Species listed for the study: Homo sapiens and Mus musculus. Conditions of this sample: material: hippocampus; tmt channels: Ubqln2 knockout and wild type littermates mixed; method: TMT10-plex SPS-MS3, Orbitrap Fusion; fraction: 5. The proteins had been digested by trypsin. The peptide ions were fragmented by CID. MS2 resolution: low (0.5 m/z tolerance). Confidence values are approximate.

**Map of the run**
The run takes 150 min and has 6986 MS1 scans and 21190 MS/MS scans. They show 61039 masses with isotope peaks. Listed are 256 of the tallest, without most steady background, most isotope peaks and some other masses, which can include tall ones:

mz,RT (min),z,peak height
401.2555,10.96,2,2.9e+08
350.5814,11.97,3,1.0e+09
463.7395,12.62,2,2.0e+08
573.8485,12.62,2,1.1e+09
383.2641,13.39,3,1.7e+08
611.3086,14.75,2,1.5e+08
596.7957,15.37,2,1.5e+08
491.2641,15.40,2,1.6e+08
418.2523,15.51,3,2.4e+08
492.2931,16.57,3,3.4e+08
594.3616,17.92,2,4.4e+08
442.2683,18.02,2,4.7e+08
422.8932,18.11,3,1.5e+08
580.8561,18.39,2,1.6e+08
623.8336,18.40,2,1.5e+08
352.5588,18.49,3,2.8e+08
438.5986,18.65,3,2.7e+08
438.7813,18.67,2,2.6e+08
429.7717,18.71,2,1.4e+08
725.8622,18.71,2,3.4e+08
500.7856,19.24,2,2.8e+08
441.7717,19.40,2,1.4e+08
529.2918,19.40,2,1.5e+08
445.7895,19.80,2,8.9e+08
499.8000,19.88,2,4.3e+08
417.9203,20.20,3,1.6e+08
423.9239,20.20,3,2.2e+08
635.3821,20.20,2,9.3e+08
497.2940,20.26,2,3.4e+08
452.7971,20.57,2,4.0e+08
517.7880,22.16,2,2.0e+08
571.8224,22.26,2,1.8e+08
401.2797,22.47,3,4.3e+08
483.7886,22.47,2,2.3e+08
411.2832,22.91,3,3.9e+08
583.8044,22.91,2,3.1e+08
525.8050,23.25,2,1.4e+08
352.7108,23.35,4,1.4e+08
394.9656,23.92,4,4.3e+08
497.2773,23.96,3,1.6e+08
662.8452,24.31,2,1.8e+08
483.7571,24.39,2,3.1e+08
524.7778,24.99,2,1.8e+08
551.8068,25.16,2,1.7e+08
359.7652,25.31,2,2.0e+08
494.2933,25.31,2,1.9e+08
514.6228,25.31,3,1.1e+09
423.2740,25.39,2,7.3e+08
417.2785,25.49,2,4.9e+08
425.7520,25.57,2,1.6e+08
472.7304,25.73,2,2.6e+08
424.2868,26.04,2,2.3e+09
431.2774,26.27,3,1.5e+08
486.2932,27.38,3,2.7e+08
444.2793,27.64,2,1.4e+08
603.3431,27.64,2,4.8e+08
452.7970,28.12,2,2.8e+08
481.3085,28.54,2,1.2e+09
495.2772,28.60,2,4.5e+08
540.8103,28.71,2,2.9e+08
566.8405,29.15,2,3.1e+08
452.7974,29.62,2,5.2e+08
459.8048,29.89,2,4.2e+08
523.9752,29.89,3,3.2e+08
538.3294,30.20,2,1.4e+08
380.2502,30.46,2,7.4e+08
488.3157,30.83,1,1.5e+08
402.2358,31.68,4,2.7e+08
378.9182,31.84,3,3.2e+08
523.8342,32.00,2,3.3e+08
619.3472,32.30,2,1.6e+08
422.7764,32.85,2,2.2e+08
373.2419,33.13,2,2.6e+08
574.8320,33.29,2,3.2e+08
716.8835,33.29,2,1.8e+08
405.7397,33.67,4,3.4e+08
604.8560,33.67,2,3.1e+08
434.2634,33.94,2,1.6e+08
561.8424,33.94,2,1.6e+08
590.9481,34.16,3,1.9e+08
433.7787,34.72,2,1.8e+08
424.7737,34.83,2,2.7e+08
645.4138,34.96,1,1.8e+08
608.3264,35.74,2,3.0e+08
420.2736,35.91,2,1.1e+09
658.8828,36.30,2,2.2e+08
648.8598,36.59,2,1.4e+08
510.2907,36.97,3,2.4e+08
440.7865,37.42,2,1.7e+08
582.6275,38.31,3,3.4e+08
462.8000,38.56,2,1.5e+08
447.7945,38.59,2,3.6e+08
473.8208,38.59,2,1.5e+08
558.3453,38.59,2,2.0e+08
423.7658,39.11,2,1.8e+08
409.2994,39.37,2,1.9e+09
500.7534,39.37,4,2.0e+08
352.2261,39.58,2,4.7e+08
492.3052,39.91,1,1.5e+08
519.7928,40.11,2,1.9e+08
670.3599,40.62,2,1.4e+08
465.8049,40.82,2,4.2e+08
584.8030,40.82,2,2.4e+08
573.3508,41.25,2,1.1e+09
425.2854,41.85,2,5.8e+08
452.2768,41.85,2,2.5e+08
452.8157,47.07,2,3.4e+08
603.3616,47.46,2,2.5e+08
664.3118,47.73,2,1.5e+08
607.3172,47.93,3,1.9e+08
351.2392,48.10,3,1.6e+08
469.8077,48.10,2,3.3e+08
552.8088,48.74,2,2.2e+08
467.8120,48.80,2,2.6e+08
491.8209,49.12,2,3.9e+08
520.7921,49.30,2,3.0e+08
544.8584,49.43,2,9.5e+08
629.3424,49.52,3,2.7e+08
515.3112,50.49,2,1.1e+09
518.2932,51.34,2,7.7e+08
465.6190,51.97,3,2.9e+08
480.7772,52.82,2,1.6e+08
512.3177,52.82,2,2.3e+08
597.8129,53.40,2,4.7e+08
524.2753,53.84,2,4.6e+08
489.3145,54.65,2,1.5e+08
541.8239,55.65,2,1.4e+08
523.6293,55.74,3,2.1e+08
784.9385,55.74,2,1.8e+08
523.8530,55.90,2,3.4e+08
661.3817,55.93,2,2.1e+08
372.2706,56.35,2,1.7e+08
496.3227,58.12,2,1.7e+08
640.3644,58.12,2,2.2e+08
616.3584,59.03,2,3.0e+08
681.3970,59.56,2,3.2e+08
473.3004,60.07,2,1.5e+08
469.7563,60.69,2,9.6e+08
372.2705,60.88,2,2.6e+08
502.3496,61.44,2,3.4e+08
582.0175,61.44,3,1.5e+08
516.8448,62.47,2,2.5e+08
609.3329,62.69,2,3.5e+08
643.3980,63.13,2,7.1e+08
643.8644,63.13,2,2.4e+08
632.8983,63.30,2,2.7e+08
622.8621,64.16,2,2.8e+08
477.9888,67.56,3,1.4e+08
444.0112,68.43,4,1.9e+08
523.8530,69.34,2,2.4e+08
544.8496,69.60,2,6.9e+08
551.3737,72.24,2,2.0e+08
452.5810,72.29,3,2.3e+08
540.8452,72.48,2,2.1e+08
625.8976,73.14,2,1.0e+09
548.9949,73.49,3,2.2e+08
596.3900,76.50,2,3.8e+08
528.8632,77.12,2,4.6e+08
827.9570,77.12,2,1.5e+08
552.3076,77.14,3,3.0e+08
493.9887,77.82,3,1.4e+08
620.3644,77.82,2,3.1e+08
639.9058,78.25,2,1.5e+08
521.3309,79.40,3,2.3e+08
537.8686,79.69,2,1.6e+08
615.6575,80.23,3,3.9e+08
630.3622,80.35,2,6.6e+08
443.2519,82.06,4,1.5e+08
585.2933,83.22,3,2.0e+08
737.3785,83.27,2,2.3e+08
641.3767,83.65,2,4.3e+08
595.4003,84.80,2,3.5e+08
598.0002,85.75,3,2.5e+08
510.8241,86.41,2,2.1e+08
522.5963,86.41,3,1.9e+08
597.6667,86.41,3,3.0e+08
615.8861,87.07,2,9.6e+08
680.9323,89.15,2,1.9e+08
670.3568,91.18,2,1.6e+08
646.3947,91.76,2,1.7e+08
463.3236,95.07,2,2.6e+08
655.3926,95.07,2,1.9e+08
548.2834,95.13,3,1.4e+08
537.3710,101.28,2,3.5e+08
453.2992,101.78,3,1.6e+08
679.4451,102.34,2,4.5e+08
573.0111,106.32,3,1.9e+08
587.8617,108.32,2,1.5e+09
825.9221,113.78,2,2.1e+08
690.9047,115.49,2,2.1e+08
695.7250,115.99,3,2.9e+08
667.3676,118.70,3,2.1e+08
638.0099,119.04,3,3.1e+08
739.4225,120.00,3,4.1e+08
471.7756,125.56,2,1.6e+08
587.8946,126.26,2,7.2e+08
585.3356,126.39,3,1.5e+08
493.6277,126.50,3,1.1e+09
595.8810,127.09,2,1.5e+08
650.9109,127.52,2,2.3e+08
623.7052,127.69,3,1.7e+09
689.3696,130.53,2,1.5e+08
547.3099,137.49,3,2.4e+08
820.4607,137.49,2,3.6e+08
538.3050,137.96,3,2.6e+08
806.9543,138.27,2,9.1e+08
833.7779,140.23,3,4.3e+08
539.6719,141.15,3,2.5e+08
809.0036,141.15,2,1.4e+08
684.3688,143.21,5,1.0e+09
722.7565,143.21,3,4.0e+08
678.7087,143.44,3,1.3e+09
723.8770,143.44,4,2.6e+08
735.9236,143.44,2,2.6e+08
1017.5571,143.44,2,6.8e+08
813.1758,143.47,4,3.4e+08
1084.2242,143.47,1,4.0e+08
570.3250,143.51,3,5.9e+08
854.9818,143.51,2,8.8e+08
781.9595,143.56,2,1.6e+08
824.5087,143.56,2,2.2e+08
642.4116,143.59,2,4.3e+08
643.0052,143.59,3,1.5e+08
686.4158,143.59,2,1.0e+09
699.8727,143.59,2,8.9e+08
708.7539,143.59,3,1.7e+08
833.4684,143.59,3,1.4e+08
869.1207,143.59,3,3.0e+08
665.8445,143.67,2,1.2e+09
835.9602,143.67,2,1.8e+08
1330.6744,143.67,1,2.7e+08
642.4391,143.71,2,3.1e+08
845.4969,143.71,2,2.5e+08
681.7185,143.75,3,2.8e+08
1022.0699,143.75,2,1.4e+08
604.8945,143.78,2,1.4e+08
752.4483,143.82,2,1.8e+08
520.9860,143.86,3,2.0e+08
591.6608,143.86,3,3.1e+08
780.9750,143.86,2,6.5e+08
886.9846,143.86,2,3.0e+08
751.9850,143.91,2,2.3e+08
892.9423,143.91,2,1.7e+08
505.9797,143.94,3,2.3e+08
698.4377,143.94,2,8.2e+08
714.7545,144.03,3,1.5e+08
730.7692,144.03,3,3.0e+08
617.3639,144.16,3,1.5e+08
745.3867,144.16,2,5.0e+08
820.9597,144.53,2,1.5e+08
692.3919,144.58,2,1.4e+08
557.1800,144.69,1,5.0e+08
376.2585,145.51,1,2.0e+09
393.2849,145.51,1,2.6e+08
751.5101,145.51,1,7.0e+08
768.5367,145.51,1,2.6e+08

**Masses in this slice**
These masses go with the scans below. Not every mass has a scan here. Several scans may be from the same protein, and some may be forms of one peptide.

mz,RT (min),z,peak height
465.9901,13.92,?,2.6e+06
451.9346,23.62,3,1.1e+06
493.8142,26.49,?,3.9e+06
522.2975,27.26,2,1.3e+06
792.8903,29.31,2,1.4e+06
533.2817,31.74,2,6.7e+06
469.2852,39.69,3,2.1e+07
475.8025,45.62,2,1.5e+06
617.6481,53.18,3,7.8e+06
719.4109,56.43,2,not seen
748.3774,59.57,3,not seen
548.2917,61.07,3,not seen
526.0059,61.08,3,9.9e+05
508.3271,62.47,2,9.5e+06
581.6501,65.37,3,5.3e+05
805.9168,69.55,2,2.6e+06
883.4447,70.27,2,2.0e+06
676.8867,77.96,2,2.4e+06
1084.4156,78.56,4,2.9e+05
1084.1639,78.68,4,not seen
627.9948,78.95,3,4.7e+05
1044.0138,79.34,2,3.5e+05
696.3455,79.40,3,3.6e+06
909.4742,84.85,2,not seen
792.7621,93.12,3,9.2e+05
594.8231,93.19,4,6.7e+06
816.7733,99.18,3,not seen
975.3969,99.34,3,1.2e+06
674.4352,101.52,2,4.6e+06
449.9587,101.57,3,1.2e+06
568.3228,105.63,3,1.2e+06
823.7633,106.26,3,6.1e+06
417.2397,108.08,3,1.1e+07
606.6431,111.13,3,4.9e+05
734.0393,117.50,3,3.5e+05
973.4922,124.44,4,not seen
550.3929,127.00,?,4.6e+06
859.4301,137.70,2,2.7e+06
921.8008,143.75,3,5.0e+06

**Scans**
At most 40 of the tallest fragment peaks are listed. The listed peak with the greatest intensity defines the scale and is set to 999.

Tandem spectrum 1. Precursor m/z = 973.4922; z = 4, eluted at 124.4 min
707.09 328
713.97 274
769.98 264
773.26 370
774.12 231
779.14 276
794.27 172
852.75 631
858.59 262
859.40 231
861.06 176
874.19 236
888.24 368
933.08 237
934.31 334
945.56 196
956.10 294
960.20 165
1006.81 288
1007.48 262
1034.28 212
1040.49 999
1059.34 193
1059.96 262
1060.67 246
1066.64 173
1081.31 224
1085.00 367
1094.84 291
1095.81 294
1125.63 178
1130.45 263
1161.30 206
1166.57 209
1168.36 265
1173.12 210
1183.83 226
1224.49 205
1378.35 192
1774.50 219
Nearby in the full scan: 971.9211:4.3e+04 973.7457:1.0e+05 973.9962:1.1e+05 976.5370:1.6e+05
Explained peaks: 773.26 -> y7, 945.56 -> y9, 1094.84 -> y19 2+, 1168.36 -> y20 2+, 852.75 -> b15 2+, 1059.96 -> b17 2+, 707.09 -> b17 3+, 1006.81 -> b26 3+, 1040.49 -> b27 3+, 1166.57 -> b10-H2O, 779.14 -> b14 2+ or y20 3+, 1224.49 -> y21 2+ or b11-NH3, 774.12 -> y7 M+1
Matches:
1. [TMT6plex]-AHGALTSDN[Deamidated]SGTTLFGK[TMT6plex]PEPMSSAEATPTASEIR | 0.60
Protein: G protein-regulated inducer of neurite outgrowth 1 (Gprin1, Q3UNH4), if the peptide is right

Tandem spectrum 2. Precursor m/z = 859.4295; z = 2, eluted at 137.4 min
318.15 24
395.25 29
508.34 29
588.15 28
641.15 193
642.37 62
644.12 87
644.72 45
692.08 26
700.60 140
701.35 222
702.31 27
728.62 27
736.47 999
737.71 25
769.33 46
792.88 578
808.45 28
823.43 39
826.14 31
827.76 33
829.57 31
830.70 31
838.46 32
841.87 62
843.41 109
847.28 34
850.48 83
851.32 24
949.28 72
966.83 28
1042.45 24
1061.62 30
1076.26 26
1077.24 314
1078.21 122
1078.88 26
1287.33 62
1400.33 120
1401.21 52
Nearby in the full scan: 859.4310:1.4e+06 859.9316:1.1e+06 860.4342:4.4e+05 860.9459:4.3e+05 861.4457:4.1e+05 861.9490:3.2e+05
Explained peaks: 318.15 -> y3, 641.15 -> y6, 769.33 -> y7, 949.28 -> b6, 1077.24 -> b7, 1287.33 -> b9, 1400.33 -> b10, 850.48 -> prec-H2O 2+, 1078.21 -> b7 M+1, 1401.21 -> b10 M+1
Matches:
1. [TMT6plex]-SEEENMQPLLALD | 0.90
Protein: Clavesin-2 (Clvs2, Q8BG92)

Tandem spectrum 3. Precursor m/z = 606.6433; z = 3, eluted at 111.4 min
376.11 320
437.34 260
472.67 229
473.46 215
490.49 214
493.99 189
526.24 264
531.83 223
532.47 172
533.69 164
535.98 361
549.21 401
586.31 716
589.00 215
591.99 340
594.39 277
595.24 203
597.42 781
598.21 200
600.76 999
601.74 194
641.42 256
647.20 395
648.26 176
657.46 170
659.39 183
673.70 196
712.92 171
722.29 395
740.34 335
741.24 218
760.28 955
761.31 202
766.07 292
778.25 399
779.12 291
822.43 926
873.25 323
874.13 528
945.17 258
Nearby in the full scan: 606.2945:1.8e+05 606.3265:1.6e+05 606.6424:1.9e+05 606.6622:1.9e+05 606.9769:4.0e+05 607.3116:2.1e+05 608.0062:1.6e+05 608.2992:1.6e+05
Explained peaks: 647.20 -> y5, 874.13 -> y7, 945.17 -> y8, 549.21 -> b3, 873.25 -> b7, 437.34 -> b7 2+, 472.67 -> b8 2+, 586.31 -> b10 2+, 822.43 -> b14 2+, 760.28 -> y6 or b6, 600.76 -> prec-H2O 3+, 648.26 -> y5 M+1
Matches:
1. [TMT6plex]-DGFPGGLANLDHYGR | 0.99
Protein: Clavesin-2 (Clvs2, Q8BG92)

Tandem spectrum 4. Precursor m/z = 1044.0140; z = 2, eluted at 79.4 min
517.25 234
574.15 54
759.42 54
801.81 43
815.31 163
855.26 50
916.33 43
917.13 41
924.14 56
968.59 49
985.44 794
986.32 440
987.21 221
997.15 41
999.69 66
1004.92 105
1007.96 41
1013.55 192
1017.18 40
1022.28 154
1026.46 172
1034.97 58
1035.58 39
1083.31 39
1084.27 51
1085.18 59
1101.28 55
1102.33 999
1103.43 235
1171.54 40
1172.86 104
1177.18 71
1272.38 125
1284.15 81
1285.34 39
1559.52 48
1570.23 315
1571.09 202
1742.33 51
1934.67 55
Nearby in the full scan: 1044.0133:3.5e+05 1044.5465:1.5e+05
Explained peaks: 815.31 -> y8, 985.44 -> y10, 1171.54 -> y12, 517.25 -> b3, 574.15 -> b4, 916.33 -> b7, 1102.33 -> b9, 1272.38 -> b11, 1083.31 -> y11-NH3, 1084.27 -> b9-H2O, 1034.97 -> prec-H2O 2+, 986.32 -> y10 M+1, 1103.43 -> b9 M+1
Matches:
1. [TMT6plex]-DGDGQTLAN[Deamidated]GLGPVGESNR | 0.90
Protein: Liprin-alpha-3 (Ppfia3, P60469)

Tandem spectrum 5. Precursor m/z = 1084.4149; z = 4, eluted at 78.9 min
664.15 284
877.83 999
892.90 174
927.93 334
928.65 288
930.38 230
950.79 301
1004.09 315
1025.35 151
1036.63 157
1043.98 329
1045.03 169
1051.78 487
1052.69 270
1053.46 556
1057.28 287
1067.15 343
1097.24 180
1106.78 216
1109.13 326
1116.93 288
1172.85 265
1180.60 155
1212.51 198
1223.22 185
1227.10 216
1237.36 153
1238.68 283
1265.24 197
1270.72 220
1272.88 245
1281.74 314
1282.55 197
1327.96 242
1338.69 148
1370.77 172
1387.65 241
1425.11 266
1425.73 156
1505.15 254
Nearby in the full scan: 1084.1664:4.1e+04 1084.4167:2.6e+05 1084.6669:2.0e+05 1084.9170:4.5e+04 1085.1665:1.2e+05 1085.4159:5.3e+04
Explained peaks: 664.15 -> y6, 927.93 -> y16 2+, 1051.78 -> y18 2+, 1180.60 -> y20 2+, 1281.74 -> y22 2+, 1338.69 -> y23 2+, 892.90 -> y23 3+
Matches:
1. [TMT6plex]-WQC[Carbamidomethyl]DYDNDC[Carbamidomethyl]GDNSDEESC[Carbamidomethyl]TPRPC[Carbamidomethyl]SESEFSC[Carbamidomethyl]ANGR at M+1 | 0.75
Protein: Prolow-density lipoprotein receptor-related protein 1 (Lrp1, Q91ZX7), if the peptide is right

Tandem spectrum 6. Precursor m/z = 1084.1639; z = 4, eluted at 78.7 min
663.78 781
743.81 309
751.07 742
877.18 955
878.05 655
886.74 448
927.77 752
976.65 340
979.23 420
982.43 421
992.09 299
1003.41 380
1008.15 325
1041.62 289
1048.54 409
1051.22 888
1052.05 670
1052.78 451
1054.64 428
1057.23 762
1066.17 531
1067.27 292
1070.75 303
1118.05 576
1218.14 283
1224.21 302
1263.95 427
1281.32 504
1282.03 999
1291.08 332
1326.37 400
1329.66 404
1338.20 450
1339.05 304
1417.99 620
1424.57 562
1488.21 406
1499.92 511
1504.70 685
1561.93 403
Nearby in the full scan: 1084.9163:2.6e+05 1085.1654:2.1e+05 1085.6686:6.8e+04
Explained peaks: 1008.15 -> y17 2+, 1281.32 -> y22 2+, 1424.57 -> y25 2+, 1504.70 -> y26 2+, 1561.93 -> y27 2+, 1041.62 -> y27 3+, 982.43 -> b5, 1326.37 -> b8, 1291.08 -> b19 2+, 1417.99 -> b21 2+
Matches:
1. [TMT6plex]-WQC[Carbamidomethyl]DYDNDC[Carbamidomethyl]GDNSDEESC[Carbamidomethyl]TPRPC[Carbamidomethyl]SESEFSC[Carbamidomethyl]ANGR | 0.90
Protein: Prolow-density lipoprotein receptor-related protein 1 (Lrp1, Q91ZX7)

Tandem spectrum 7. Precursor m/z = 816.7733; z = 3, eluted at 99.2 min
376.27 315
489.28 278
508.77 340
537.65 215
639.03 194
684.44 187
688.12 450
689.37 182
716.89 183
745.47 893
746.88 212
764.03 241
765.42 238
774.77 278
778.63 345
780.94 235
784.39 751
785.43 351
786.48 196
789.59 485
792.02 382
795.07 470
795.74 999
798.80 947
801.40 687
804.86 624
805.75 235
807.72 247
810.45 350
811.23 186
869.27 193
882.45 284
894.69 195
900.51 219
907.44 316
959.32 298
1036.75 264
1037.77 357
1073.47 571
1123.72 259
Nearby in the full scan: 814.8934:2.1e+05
Explained peaks: 376.27 -> y1, 489.28 -> y2, 508.77 -> y8 2+, 1073.47 -> y9, 639.03 -> b11 2+, 688.12 -> b12 2+, 716.89 -> b13 2+, 745.47 -> b14 2+, 894.69 -> b17 2+, 1036.75 -> b20 2+, 959.32 -> y7 or y18 2+
Matches:
1. [TMT6plex]-SLTSSSLQGGEVGGPDSGNLK[TMT6plex] | 0.90
Protein: KAT8 regulatory NSL complex subunit 1 (Kansl1, Q80TG1)

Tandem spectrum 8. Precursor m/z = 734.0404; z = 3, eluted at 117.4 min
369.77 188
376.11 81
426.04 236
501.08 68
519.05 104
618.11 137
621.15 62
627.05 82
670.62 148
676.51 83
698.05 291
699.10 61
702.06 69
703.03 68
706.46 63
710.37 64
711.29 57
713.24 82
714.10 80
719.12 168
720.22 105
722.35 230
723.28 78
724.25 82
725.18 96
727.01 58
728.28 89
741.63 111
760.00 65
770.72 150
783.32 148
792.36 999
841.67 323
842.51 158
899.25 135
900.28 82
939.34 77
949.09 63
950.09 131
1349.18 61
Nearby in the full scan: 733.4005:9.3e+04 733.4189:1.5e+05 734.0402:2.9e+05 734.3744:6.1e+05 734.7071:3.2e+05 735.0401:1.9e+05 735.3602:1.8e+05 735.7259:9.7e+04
Explained peaks: 376.11 -> y1, 369.77 -> y4 2+, 698.05 -> y10 2+, 741.63 -> y11 2+, 792.36 -> y12 2+, 841.67 -> y13 2+, 899.25 -> y14 2+, 676.51 -> y16 3+, 519.05 -> b4, 618.11 -> b5, 719.12 -> b6, 501.08 -> b4-H2O, 783.32 -> y12-NH3 2+ or y12-H2O 2+, 728.28 -> prec-H2O 3+
Matches:
1. [Acetyl]-METDVTSDTVEVLPQHK[TMT6plex] | 0.99
Protein: Acyl-CoA dehydrogenase family member 11 (Acad11, Q80XL6)

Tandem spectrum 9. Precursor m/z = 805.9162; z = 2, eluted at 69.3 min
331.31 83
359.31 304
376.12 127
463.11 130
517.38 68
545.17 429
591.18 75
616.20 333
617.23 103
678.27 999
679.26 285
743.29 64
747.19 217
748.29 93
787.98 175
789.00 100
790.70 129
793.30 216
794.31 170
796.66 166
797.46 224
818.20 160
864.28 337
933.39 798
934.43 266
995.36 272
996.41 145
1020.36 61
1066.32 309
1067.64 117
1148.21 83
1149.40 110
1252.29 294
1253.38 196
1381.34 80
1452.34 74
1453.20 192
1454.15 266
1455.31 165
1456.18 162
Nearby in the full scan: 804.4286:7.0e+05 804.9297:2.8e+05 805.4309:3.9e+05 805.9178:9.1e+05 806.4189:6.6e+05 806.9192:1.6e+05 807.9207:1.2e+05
Explained peaks: 376.12 -> y1, 463.11 -> y2, 591.18 -> y3, 678.27 -> y4, 793.30 -> y5, 864.28 -> y6, 995.36 -> y7, 1066.32 -> y8, 1252.29 -> y9, 359.31 -> b1, 545.17 -> b2, 616.20 -> b3, 747.19 -> b4, 818.20 -> b5, 933.39 -> b6, 1020.36 -> b7, 1148.21 -> b8, 517.38 -> a2, 796.66 -> prec-H2O 2+, 617.23 -> b3 M+1, 679.26 -> y4 M+1, 748.29 -> b4 M+1, 934.43 -> b6 M+1, 996.41 -> y7 M+1, 1253.38 -> y9 M+1
Matches:
1. [TMT6plex]-EWAMADSQSK[TMT6plex] | 0.99
Protein: Amyloid beta precursor like protein 1 (Aplp1, Q03157)

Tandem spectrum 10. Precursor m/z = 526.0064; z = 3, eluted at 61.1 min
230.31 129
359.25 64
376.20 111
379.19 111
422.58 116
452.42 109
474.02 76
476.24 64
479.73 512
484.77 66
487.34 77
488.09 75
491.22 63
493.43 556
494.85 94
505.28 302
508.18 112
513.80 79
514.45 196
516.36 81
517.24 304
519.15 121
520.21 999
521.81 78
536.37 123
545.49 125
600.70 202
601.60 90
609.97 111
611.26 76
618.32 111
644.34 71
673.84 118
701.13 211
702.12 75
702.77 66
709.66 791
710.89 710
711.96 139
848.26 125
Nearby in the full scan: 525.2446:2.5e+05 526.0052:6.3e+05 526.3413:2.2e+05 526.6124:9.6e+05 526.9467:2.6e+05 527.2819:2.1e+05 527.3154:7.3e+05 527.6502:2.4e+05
Explained peaks: 376.20 -> y1, 505.28 -> y2, 618.32 -> y3, 379.19 -> b3 2+, 422.58 -> b4 2+, 479.73 -> b5 2+, 536.37 -> b6 2+, 600.70 -> b7 2+, 359.25 -> y1-NH3, 487.34 -> y2-H2O, 520.21 -> prec-H2O 3+
Matches:
1. [TMT6plex]-K[TMT6plex]LGSNIEK[TMT6plex] | 0.99
Protein: Spermatogenesis-associated serine-rich protein 2 (Spats2, Q8K1N4)

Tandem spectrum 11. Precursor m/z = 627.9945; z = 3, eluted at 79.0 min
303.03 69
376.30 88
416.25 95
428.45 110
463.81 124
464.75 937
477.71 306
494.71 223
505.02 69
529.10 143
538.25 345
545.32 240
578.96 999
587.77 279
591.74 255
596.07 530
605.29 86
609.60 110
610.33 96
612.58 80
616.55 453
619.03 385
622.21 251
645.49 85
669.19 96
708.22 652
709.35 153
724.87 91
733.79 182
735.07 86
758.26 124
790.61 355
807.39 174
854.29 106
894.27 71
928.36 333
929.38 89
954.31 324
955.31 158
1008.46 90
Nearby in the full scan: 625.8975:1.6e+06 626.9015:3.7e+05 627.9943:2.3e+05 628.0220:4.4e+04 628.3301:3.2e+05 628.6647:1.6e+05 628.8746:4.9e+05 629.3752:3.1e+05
Explained peaks: 303.03 -> y2, 416.25 -> y3, 545.32 -> y4, 708.22 -> y5, 807.39 -> y6, 894.27 -> y7, 1008.46 -> y8, 505.02 -> y8 2+, 619.03 -> y10 2+, 735.07 -> y12 2+, 645.49 -> b4, 494.71 -> b7 2+, 538.25 -> b8 2+, 587.77 -> b9 2+, 669.19 -> b10 2+, 733.79 -> b11 2+, 790.61 -> b12 2+, 854.29 -> b13 2+, 610.33 -> y10-H2O 2+, 578.96 -> b9-H2O 2+, 724.87 -> b11-H2O 2+, 622.21 -> prec-H2O 3+, 709.35 -> y5 M+1
Matches:
1. [TMT6plex]-ALAC[Carbamidomethyl]TQNSVYEIQR | 0.99
Protein: Maestro heat-like repeat-containing protein family member 1 (Mroh1, E0CZ22)

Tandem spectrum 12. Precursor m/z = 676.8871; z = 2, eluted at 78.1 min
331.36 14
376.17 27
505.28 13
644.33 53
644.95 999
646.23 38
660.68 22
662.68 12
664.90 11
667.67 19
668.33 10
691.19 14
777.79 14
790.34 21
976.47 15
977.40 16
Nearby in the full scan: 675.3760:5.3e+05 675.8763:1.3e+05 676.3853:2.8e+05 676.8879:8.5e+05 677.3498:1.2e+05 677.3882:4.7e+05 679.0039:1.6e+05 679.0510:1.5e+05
Explained peaks: 376.17 -> y1, 505.28 -> y2, 790.34 -> y4, 977.40 -> b6, 644.33 -> b4-H2O
Matches:
1. [TMT6plex]-M[Oxidation]SVVWEK[TMT6plex] | 0.90
Protein: Dihydropyrimidinase-related protein 4 (Dpysl4, O35098)

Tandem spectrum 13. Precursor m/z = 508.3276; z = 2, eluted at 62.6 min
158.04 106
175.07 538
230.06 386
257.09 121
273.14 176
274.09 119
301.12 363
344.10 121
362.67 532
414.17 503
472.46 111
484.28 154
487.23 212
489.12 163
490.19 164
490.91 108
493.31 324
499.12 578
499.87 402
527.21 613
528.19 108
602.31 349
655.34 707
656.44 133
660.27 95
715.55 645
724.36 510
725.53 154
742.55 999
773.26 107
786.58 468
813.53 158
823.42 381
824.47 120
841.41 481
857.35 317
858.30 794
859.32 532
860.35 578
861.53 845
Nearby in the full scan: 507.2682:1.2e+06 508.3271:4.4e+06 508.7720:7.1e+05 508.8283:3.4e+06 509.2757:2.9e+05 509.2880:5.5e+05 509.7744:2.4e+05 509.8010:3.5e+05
Explained peaks: 175.07 -> y1, 274.09 -> y2, 489.12 -> y4, 602.31 -> y5, 715.55 -> y6, 301.12 -> b1, 414.17 -> b2, 527.21 -> b3, 655.34 -> b4, 841.41 -> b6, 158.04 -> y1-NH3, 257.09 -> y2-NH3, 344.10 -> y3-NH3, 724.36 -> b5-H2O, 823.42 -> b6-H2O, 273.14 -> a1, 499.12 -> prec-H2O 2+, 528.19 -> b3 M+1, 656.44 -> b4 M+1, 725.53 -> b5-H2O M+1
Matches:
1. [TMT6plex]-ALLQSVR | 0.99
Protein: G protein-regulated inducer of neurite outgrowth 1 (Gprin1, Q3UNH4)

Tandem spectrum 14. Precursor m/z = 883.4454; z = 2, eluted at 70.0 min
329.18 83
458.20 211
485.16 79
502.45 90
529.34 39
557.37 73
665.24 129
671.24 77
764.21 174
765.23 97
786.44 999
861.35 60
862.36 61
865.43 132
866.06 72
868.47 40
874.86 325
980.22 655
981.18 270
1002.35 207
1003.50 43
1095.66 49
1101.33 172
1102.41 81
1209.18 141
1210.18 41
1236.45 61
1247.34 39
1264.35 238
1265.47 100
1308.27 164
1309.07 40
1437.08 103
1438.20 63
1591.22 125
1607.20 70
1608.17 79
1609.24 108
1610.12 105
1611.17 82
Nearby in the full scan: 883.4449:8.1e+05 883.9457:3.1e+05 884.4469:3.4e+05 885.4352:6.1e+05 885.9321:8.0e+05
Explained peaks: 665.24 -> y5, 764.21 -> y6, 980.22 -> y8, 1209.18 -> y10, 1308.27 -> y11, 329.18 -> b1, 458.20 -> b2, 557.37 -> b3, 671.24 -> b4, 786.44 -> b5, 1002.35 -> b7, 1101.33 -> b8, 1264.35 -> b9, 485.16 -> y4-NH3, 1247.34 -> b9-NH3, 529.34 -> a3, 1236.45 -> a9, 765.23 -> y6 M+1, 981.18 -> y8 M+1, 1003.50 -> b7 M+1, 1102.41 -> b8 M+1, 1210.18 -> y10 M+1, 1265.47 -> b9 M+1, 1309.07 -> y11 M+1
Matches:
1. [TMT6plex]-VEVNDSEVYPTER | 0.99
Protein: Rho guanine nucleotide exchange factor 11 (Arhgef11, Q68FM7)

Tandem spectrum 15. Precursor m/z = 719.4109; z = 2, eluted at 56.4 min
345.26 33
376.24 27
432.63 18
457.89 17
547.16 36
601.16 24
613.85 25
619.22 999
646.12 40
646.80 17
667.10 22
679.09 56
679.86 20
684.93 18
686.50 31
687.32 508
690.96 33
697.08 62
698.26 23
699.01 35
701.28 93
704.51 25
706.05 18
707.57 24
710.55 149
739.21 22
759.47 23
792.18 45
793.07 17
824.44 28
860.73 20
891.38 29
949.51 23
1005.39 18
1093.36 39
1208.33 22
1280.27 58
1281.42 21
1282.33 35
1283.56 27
Explained peaks: 376.24 -> y1, 547.16 -> y3, 646.12 -> y4, 759.47 -> y5, 1093.36 -> y9, 679.09 -> b5, 792.18 -> b6, 891.38 -> b7, 1005.39 -> b8, 710.55 -> prec-H2O 2+, 793.07 -> b6 M+1
Matches:
1. [TMT6plex]-DGGGYIVNGK[TMT6plex] | 0.90
Protein: Acyl-CoA dehydrogenase family member 11 (Acad11, Q80XL6)

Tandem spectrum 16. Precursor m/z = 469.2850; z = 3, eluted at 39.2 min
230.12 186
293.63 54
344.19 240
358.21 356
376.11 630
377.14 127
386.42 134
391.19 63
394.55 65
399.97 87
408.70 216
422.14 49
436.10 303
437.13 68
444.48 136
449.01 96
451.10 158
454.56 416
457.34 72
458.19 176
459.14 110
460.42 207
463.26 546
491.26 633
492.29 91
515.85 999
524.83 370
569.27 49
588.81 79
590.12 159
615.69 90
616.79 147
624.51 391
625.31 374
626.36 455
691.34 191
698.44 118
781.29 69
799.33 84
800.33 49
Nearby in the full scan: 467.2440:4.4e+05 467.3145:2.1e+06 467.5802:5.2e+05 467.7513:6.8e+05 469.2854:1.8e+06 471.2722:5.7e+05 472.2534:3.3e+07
Explained peaks: 376.11 -> y1, 491.26 -> y2, 590.12 -> y3, 691.34 -> y4, 454.56 -> y6 2+, 293.63 -> b3 2+, 408.70 -> b5 2+, 458.19 -> b6 2+, 515.85 -> b7 2+, 569.27 -> b3-NH3, 463.26 -> prec-H2O 3+, 377.14 -> y1 M+1, 492.29 -> y2 M+1
Matches:
1. [TMT6plex]-RLSETVDK[TMT6plex] | 0.99
Protein: Liprin-alpha-3 (Ppfia3, P60469)

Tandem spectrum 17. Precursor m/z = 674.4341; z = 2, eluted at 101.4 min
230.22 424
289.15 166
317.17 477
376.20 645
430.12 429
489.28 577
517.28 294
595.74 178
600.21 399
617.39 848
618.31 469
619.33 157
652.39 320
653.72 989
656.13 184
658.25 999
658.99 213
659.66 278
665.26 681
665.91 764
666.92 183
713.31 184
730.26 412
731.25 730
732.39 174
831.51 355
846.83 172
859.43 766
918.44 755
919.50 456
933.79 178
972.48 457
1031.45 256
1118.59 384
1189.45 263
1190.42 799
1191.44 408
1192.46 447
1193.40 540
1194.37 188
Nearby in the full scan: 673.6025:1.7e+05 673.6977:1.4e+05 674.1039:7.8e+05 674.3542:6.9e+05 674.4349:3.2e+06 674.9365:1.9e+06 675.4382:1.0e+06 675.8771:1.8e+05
Explained peaks: 376.20 -> y1, 617.39 -> y3, 730.26 -> y4, 831.51 -> y5, 918.44 -> y6, 1031.45 -> y7, 317.17 -> b1, 430.12 -> b2, 517.28 -> b3, 731.25 -> b5, 859.43 -> b6, 972.48 -> b7, 289.15 -> a1, 489.28 -> y2 or a3, 713.31 -> b5-H2O or y4-NH3, 665.26 -> prec-H2O 2+, 732.39 -> b5 M+1, 919.50 -> y6 M+1
Matches:
1. [TMT6plex]-SISTIQLK[TMT6plex] | 0.99
Protein: Zinc transporter ZIP12 (Slc39a12, Q5FWH7)

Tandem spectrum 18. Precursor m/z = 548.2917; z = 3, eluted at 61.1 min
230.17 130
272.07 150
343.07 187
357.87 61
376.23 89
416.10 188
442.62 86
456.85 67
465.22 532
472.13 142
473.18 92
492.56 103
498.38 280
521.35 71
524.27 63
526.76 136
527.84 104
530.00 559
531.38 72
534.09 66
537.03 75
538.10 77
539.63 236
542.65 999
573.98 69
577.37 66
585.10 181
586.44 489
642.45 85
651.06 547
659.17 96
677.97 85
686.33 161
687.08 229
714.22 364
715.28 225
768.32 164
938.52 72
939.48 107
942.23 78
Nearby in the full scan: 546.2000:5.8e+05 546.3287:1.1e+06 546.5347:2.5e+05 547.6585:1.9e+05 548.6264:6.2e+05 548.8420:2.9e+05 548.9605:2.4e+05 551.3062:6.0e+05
Explained peaks: 272.07 -> y2, 343.07 -> y3, 472.13 -> y4, 585.10 -> y5, 714.22 -> y6, 357.87 -> y6 2+, 492.56 -> y9 2+, 659.17 -> b5, 416.10 -> b7 2+, 465.22 -> b8 2+, 530.00 -> b9 2+, 586.44 -> b10 2+, 651.06 -> b11 2+, 686.33 -> b12 2+, 577.37 -> b10-H2O 2+
Matches:
1. [TMT6plex]-AADTANGVELEAPR | 0.99
Protein: Proline-rich coiled-coil 2B (Prrc2b, F8WHT3)

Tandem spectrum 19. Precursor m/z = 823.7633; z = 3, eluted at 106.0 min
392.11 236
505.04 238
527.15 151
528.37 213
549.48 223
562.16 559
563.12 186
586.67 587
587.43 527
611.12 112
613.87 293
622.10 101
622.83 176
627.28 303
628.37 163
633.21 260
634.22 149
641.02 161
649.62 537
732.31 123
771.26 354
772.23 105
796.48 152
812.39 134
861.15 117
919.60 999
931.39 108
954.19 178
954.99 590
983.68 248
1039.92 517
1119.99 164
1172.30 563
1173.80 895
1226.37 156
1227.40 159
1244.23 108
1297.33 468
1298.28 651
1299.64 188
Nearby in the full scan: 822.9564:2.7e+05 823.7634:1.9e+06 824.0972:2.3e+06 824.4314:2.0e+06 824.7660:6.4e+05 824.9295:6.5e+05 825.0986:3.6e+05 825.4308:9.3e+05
Explained peaks: 392.11 -> y3, 505.04 -> y4, 562.16 -> y5, 633.21 -> y6, 732.31 -> y7, 931.39 -> y9, 1172.30 -> y12, 586.67 -> y12 2+, 622.10 -> y13 2+, 528.37 -> b3, 627.28 -> b4, 771.26 -> b6, 649.62 -> b12 2+, 954.99 -> b19 2+, 1039.92 -> b21 2+, 1119.99 -> b22 2+, 796.48 -> b16-H2O 2+, 1226.37 -> b11 or y13-NH3, 563.12 -> y5 M+1, 628.37 -> b4 M+1, 772.23 -> b6 M+1
Matches:
1. [TMT6plex]-NLAVGSPSAAEAPGSAQVAGLC[Carbamidomethyl]GR | 0.90
Protein: Amyloid beta precursor like protein 1 (Aplp1, Q03157)

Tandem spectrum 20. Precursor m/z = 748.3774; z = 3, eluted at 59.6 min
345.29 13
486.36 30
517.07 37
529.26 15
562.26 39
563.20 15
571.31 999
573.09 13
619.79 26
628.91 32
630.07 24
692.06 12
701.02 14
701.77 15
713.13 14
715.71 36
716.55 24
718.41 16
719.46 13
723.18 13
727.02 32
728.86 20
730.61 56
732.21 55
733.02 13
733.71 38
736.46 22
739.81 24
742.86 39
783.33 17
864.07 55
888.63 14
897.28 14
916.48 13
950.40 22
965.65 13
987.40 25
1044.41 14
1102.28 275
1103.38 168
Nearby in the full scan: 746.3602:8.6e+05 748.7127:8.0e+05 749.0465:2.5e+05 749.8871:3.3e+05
Explained peaks: 486.36 -> y9 2+, 571.31 -> y11 2+, 628.91 -> y12 2+, 864.07 -> y17 2+, 517.07 -> b3, 987.40 -> b8, 1102.28 -> b9, 562.26 -> y11-H2O 2+, 619.79 -> y12-H2O 2+, 1103.38 -> b9 M+1
Matches:
1. [TMT6plex]-DGDGQTLAN[Deamidated]GLGPVGESNRR | 0.85
Protein: Liprin-alpha-3 (Ppfia3, P60469)

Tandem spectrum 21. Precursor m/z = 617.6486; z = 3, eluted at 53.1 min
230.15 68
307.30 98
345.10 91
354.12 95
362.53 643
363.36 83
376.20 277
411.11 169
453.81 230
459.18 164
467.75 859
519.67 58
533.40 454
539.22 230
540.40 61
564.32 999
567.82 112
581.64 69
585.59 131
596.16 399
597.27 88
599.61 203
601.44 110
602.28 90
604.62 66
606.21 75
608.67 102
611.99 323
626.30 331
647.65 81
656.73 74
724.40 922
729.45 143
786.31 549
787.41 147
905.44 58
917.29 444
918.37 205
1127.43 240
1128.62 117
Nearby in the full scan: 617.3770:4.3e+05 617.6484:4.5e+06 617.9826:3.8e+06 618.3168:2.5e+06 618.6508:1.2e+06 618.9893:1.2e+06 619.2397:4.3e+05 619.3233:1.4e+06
Explained peaks: 376.20 -> y1, 539.22 -> y2, 626.30 -> y3, 786.31 -> y4, 917.29 -> y5, 1127.43 -> y7, 564.32 -> y7 2+, 345.10 -> b1, 230.15 -> b2 2+, 596.16 -> b3, 724.40 -> b4, 362.53 -> b4 2+, 411.11 -> b5 2+, 467.75 -> b6 2+, 533.40 -> b7 2+, 656.73 -> b9 2+, 647.65 -> b9-H2O 2+, 729.45 -> b10-H2O 2+, 459.18 -> b2 or y5 2+, 540.40 -> y2 M+1, 597.27 -> b3 M+1, 787.41 -> y4 M+1, 918.37 -> y5 M+1, 1128.62 -> y7 M+1
Matches:
1. [TMT6plex]-DNHQPIMC[Carbamidomethyl]SYK[TMT6plex] | 0.99
Protein: Cytoplasmic phosphatidylinositol transfer protein 1 (Pitpnc1, Q8K4R4)

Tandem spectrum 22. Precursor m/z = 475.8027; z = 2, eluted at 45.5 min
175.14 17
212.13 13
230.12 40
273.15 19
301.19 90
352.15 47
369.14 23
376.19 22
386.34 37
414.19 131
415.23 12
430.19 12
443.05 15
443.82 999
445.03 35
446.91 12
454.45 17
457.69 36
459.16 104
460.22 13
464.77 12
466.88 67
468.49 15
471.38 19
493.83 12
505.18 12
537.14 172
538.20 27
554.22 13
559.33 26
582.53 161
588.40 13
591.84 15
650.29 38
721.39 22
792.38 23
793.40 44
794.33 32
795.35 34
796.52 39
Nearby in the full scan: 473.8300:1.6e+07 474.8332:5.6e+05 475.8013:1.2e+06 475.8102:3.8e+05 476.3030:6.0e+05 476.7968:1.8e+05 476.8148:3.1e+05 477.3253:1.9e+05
Explained peaks: 369.14 -> y3, 537.14 -> y5, 650.29 -> y6, 301.19 -> b1, 414.19 -> b2, 352.15 -> y3-NH3, 386.34 -> a2, 466.88 -> prec-H2O 2+, 415.23 -> b2 M+1, 538.20 -> y5 M+1
Matches:
1. [TMT6plex]-AIPAPPR | 0.90
Protein: G protein-regulated inducer of neurite outgrowth 1 (Gprin1, Q3UNH4) (or a close relative)

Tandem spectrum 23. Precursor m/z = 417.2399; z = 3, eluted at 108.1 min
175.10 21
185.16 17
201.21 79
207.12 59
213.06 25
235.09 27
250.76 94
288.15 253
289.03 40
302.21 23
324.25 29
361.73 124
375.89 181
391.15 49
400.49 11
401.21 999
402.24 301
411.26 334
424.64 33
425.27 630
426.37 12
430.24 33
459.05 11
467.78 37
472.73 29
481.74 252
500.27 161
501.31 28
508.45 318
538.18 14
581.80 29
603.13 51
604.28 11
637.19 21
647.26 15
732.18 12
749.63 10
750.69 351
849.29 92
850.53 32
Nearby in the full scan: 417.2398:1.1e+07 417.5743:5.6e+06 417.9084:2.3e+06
Explained peaks: 175.10 -> y1, 288.15 -> y2, 424.64 -> b6 2+, 481.74 -> b7 2+, 472.73 -> b7-H2O 2+, 411.26 -> prec-H2O 3+
Matches:
1. [TMT6plex]-GIGEYVNIR | 0.75
Protein: Pre-mRNA-splicing factor ATP-dependent RNA helicase PRP16 (Dhx38, Q80X98), if the peptide is right

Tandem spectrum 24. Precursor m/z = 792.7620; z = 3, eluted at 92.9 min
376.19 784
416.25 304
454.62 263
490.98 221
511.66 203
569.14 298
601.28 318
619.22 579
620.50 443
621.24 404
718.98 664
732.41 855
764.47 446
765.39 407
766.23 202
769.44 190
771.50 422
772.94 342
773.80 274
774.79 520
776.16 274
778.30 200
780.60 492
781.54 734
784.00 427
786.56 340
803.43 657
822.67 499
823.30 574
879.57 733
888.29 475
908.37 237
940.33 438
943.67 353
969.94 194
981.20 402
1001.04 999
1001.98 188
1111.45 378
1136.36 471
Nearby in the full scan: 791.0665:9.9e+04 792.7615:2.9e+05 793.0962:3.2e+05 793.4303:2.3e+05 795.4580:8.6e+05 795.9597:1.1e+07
Explained peaks: 376.19 -> y1, 490.98 -> y2, 732.41 -> y4, 803.43 -> y5, 940.33 -> y6, 621.24 -> y9 2+, 981.20 -> y15 2+, 416.25 -> b2, 771.50 -> b5, 908.37 -> b6, 454.62 -> b6 2+, 511.66 -> b7 2+, 1136.36 -> b8, 569.14 -> b8 2+, 718.98 -> b11 2+, 823.30 -> b13 2+, 879.57 -> b14 2+, 943.67 -> b15 2+, 1001.04 -> b16 2+, 778.30 -> b12-H2O 2+, 619.22 -> y3 or b9 2+
Matches:
1. [TMT6plex]-ADLQNHLDTAQHALQDK[TMT6plex] | 0.99
Protein: Early endosome antigen 1 (Eea1, Q8BL66)

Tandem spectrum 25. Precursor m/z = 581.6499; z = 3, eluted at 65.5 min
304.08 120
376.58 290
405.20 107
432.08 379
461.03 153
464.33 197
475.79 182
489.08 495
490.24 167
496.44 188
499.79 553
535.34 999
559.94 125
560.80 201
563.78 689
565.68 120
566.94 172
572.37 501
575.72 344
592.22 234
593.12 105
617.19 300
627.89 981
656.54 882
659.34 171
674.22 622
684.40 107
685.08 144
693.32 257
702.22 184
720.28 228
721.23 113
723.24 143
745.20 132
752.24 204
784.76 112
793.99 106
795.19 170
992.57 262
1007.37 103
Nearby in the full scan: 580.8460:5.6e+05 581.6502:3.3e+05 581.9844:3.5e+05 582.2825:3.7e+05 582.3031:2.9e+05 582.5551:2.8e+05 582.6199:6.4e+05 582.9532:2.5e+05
Explained peaks: 304.08 -> y2, 432.08 -> y4, 489.08 -> y5, 559.94 -> y6, 617.19 -> y7, 674.22 -> y8, 745.20 -> y9, 464.33 -> b9 2+, 499.79 -> b10 2+, 535.34 -> b11 2+, 563.78 -> b12 2+, 592.22 -> b13 2+, 627.89 -> b14 2+, 656.54 -> b15 2+, 685.08 -> b16 2+, 720.28 -> b17 2+, 784.76 -> b18 2+, 575.72 -> prec-H2O 3+, 490.24 -> y5 M+1
Matches:
1. [TMT6plex]-VGSAGAAALAAGGAGGAER | 0.90
Protein: Cytoplasmic dynein 2 intermediate chain 2 (Dync2i2, Q5U4F6)

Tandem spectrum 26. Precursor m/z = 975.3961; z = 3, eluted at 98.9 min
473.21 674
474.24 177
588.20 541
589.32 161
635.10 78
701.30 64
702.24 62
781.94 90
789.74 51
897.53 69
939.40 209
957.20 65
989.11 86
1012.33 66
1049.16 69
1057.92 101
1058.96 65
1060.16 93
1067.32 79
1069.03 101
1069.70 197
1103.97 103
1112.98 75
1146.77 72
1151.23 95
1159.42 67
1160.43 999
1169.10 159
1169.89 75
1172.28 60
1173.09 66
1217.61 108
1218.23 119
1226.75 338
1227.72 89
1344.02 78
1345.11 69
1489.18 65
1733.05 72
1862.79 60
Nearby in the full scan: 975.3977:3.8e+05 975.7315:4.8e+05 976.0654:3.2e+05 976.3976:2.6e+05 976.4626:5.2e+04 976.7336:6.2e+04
Explained peaks: 473.21 -> y2, 588.20 -> y3, 957.20 -> y15 2+, 635.10 -> b3, 1012.33 -> b6, 1172.28 -> b7, 989.11 -> b15 2+, 1069.03 -> b16 2+, 1169.10 -> b18 2+, 1226.75 -> b19 2+, 1217.61 -> b19-H2O 2+, 781.94 -> y12-H2O 2+ or b4, 1060.16 -> b16-H2O 2+ or b16-NH3 2+, 474.24 -> y2 M+1, 589.32 -> y3 M+1
Matches:
1. [TMT6plex]-C[Carbamidomethyl]NMFDDC[Carbamidomethyl]GDGSDEEDC[Carbamidomethyl]SIDPK[TMT6plex] | 0.99
Protein: Prolow-density lipoprotein receptor-related protein 1 (Lrp1, Q91ZX7)

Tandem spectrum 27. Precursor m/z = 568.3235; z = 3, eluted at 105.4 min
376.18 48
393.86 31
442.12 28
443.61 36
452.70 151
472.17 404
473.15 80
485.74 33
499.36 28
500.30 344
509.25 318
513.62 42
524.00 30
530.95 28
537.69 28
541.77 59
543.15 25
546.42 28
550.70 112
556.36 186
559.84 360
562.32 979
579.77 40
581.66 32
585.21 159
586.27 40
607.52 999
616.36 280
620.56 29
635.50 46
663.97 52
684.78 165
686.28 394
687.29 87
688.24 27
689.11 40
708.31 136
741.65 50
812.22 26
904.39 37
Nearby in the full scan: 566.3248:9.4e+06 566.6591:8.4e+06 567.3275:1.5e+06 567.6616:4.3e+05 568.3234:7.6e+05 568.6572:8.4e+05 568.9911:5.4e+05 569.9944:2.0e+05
Explained peaks: 472.17 -> y4, 585.21 -> y5, 686.28 -> y6, 904.39 -> b7, 452.70 -> b7 2+, 509.25 -> b8 2+, 559.84 -> b9 2+, 616.36 -> b10 2+, 500.30 -> b8-H2O 2+, 550.70 -> b9-H2O 2+, 607.52 -> b10-H2O 2+, 562.32 -> prec-H2O 3+, 473.15 -> y4 M+1, 586.27 -> y5 M+1, 687.29 -> y6 M+1
Matches:
1. [TMT6plex]-TSQAADTLTIPLSR | 0.99
Protein: HECT domain E3 ubiquitin protein ligase 4 (Hectd4, E9Q2E4)

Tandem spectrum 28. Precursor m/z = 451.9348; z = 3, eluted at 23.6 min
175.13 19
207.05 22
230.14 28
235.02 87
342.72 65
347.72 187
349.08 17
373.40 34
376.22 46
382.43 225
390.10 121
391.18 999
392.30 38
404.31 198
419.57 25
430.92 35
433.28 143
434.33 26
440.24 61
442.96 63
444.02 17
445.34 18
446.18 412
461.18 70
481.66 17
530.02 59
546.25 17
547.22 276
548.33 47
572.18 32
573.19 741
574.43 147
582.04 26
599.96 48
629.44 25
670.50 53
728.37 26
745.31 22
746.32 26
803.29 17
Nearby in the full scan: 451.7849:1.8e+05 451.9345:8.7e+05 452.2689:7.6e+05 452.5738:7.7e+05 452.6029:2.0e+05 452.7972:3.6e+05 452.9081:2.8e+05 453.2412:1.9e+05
Explained peaks: 376.22 -> y1, 433.28 -> y2, 547.22 -> y3, 342.72 -> y4 2+, 391.18 -> y5 2+, 573.19 -> b3, 670.50 -> b4, 404.31 -> b5 2+, 461.18 -> b6 2+, 446.18 -> prec-H2O 3+, 434.33 -> y2 M+1, 548.33 -> y3 M+1
Matches:
1. [TMT6plex]-TLEPHNGK[TMT6plex] | 0.99
Protein: Tyrosine-protein phosphatase non-receptor type 1 (Ptpn1, P35821)

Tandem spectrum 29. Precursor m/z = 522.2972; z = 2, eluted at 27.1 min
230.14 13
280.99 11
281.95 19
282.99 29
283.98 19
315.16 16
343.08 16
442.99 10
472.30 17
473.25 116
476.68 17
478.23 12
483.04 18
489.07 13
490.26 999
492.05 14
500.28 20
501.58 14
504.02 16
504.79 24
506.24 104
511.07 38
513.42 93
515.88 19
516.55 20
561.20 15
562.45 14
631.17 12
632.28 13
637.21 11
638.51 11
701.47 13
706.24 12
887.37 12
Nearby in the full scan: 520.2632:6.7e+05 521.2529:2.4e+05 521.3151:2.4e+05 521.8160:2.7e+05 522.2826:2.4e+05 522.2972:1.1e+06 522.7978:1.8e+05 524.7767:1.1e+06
Explained peaks: 490.26 -> b2, 473.25 -> b2-NH3, 513.42 -> prec-H2O 2+
Matches:
1. [TMT6plex]-IM[Oxidation]APPGGR | 0.85
Protein: Dihydropyrimidinase-related protein 4 (Dpysl4, O35098)

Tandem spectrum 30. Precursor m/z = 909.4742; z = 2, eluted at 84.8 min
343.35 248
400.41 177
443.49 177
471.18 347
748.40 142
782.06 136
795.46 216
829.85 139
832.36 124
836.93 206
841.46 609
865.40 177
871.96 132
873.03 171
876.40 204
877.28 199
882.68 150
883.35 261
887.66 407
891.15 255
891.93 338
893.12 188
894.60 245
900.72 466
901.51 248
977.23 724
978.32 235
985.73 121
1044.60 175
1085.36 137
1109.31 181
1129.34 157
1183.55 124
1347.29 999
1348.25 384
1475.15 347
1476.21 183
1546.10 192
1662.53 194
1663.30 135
Explained peaks: 748.40 -> y6, 977.23 -> y8, 1347.29 -> y12, 343.35 -> b1, 400.41 -> b2, 471.18 -> b3, 841.46 -> b7, 1183.55 -> b10, 832.36 -> y7-NH3, 900.72 -> prec-H2O 2+, 978.32 -> y8 M+1, 1348.25 -> y12 M+1
Matches:
1. [TMT6plex]-IGAPSADQTLTNMNR | 0.90
Protein: E3 ubiquitin-protein ligase UHRF2 (Uhrf2, Q7TMI3)

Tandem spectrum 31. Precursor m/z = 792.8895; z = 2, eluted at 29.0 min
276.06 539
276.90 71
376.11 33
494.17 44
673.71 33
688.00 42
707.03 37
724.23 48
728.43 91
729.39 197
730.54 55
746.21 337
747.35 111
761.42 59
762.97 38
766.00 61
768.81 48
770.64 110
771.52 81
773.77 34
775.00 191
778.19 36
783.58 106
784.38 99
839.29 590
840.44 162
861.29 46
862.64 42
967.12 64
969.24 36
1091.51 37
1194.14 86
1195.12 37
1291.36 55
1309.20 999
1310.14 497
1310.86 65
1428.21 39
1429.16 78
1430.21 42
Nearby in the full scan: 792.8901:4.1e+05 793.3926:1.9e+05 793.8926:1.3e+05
Explained peaks: 276.06 -> y2, 746.21 -> y7, 861.29 -> y8, 494.17 -> b2, 724.23 -> b4, 839.29 -> b5, 1291.36 -> b10-H2O, 783.58 -> prec-H2O 2+, 747.35 -> y7 M+1, 840.44 -> b5 M+1
Matches:
1. [TMT6plex]-TYTEDQGGIDTR | 0.99
Protein: Proline-rich coiled-coil 2B (Prrc2b, F8WHT3)

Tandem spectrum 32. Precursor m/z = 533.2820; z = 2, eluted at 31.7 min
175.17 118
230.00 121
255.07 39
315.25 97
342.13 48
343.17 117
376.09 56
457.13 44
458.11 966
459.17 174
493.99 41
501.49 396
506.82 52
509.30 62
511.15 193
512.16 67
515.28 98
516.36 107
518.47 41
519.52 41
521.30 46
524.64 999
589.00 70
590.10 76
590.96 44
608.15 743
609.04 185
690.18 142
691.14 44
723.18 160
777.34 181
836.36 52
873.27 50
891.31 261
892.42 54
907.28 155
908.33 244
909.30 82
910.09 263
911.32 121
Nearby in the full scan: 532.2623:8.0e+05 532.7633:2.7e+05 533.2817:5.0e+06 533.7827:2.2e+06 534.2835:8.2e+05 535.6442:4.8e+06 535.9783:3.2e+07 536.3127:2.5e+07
Explained peaks: 175.17 -> y1, 376.09 -> y3, 608.15 -> y5, 723.18 -> y6, 343.17 -> b1, 458.11 -> b2, 690.18 -> b4, 777.34 -> b5, 891.31 -> b6, 230.00 -> y4-H2O 2+, 590.10 -> y5-H2O, 873.27 -> b6-H2O, 315.25 -> a1, 524.64 -> prec-H2O 2+, 459.17 -> b2 M+1, 609.04 -> y5 M+1, 691.14 -> b4 M+1, 892.42 -> b6 M+1
Matches:
1. [TMT6plex]-LDMTSNR | 0.99
Protein: Leucine-rich repeat and fibronectin type III domain-containing protein 1 (Lrfn1, Q2WF71) (or a close relative)

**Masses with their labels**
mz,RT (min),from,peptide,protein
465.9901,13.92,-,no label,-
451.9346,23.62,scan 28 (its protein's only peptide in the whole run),[TMT6plex]-TLEPHNGK[TMT6plex],Ptpn1 (rests on one peptide)
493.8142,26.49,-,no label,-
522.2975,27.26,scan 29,[TMT6plex]-IM[Oxidation]APPGGR,Dpysl4
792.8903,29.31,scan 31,[TMT6plex]-TYTEDQGGIDTR,Prrc2b
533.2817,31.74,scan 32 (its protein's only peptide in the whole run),[TMT6plex]-LDMTSNR,Lrfn1 (or a close relative) (rests on one peptide)
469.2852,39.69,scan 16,[TMT6plex]-RLSETVDK[TMT6plex],Ppfia3
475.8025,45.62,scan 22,[TMT6plex]-AIPAPPR,Gprin1 (or a close relative)
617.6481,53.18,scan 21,[TMT6plex]-DNHQPIMC[Carbamidomethyl]SYK[TMT6plex],Pitpnc1
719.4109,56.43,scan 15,[TMT6plex]-DGGGYIVNGK[TMT6plex],Acad11
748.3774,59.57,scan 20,[TMT6plex]-DGDGQTLAN[Deamidated]GLGPVGESNRR,Ppfia3
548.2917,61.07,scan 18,[TMT6plex]-AADTANGVELEAPR,Prrc2b
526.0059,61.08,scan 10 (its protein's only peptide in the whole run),[TMT6plex]-K[TMT6plex]LGSNIEK[TMT6plex],Spats2 (rests on one peptide)
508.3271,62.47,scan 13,[TMT6plex]-ALLQSVR,Gprin1
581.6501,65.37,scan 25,[TMT6plex]-VGSAGAAALAAGGAGGAER,Dync2i2
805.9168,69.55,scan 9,[TMT6plex]-EWAMADSQSK[TMT6plex],Aplp1
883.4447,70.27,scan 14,[TMT6plex]-VEVNDSEVYPTER,Arhgef11
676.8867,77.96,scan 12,[TMT6plex]-M[Oxidation]SVVWEK[TMT6plex],Dpysl4
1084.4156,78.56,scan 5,[TMT6plex]-WQC[Carbamidomethyl]DYDNDC[Carbamidomethyl]GDNSDEESC[Carbamidomethyl]TPRPC[Carbamidomethyl]SESEFSC[Carbamidomethyl]ANGR at M+1 (uncertain),"Lrp1, if the peptide is right"
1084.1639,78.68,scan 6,[TMT6plex]-WQC[Carbamidomethyl]DYDNDC[Carbamidomethyl]GDNSDEESC[Carbamidomethyl]TPRPC[Carbamidomethyl]SESEFSC[Carbamidomethyl]ANGR,Lrp1
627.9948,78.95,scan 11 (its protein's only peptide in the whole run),[TMT6plex]-ALAC[Carbamidomethyl]TQNSVYEIQR,Mroh1 (rests on one peptide)
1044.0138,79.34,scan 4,[TMT6plex]-DGDGQTLAN[Deamidated]GLGPVGESNR,Ppfia3
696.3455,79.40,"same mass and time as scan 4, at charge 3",[TMT6plex]-DGDGQTLAN[Deamidated]GLGPVGESNR,Ppfia3
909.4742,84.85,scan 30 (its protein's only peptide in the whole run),[TMT6plex]-IGAPSADQTLTNMNR,Uhrf2 (rests on one peptide)
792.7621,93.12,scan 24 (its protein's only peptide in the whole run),[TMT6plex]-ADLQNHLDTAQHALQDK[TMT6plex],Eea1 (rests on one peptide)
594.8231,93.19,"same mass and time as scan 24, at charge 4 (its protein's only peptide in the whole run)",[TMT6plex]-ADLQNHLDTAQHALQDK[TMT6plex],Eea1 (rests on one peptide)
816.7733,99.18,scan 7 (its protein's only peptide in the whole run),[TMT6plex]-SLTSSSLQGGEVGGPDSGNLK[TMT6plex],Kansl1 (rests on one peptide)
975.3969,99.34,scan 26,[TMT6plex]-C[Carbamidomethyl]NMFDDC[Carbamidomethyl]GDGSDEEDC[Carbamidomethyl]SIDPK[TMT6plex],Lrp1
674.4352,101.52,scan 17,[TMT6plex]-SISTIQLK[TMT6plex],Slc39a12
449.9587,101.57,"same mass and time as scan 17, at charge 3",[TMT6plex]-SISTIQLK[TMT6plex],Slc39a12
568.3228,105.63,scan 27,[TMT6plex]-TSQAADTLTIPLSR,Hectd4
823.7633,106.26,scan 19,[TMT6plex]-NLAVGSPSAAEAPGSAQVAGLC[Carbamidomethyl]GR,Aplp1
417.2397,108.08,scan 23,[TMT6plex]-GIGEYVNIR (uncertain),"Dhx38, if the peptide is right"
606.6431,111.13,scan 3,[TMT6plex]-DGFPGGLANLDHYGR,Clvs2
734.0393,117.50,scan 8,[Acetyl]-METDVTSDTVEVLPQHK[TMT6plex],Acad11
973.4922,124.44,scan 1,[TMT6plex]-AHGALTSDN[Deamidated]SGTTLFGK[TMT6plex]PEPMSSAEATPTASEIR (uncertain),"Gprin1, if the peptide is right"
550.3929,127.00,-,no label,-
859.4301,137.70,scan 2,[TMT6plex]-SEEENMQPLLALD,Clvs2
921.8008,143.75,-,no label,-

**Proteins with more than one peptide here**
- Scans 2 and 3: 2 peptides of Clavesin-2 (Clvs2, Q8BG92). These scans cover residues 102-116 and 315-327 of its 327 residues.
- Scans 4, 16 and 20: 3 peptides of Liprin-alpha-3 (Ppfia3, P60469). These scans cover residues 215-234 and 429-436 of its 1194 residues.
- Scans 6 and 26: 2 peptides of Prolow-density lipoprotein receptor-related protein 1 (Lrp1, Q91ZX7). These scans cover residues 3554-3587 and 3762-3782 of its 4545 residues. Scan 5 may belong here too.
- Scans 8 and 15: 2 peptides of Acyl-CoA dehydrogenase family member 11 (Acad11, Q80XL6). These scans cover residues 1-17 and 525-534 of its 779 residues.
- Scans 9 and 19: 2 peptides of Amyloid beta precursor like protein 1 (Aplp1, Q03157). These scans cover residues 39-62 and 335-344 of its 654 residues.
- Scans 12 and 29: 2 peptides of Dihydropyrimidinase-related protein 4 (Dpysl4, O35098). These scans cover residues 362-368 and 558-565 of its 572 residues.
- Scans 13 and 22: 2 peptides of G protein-regulated inducer of neurite outgrowth 1 (Gprin1, Q3UNH4). These scans cover residues 10-16 and 913-919 of its 932 residues. 1 of the peptides could also come from a close relative. Scan 1 may belong here too.
- Scans 18 and 31: 2 peptides of Proline-rich coiled-coil 2B (Prrc2b, F8WHT3). These scans cover residues 896-909 and 1193-1204 of its 2230 residues.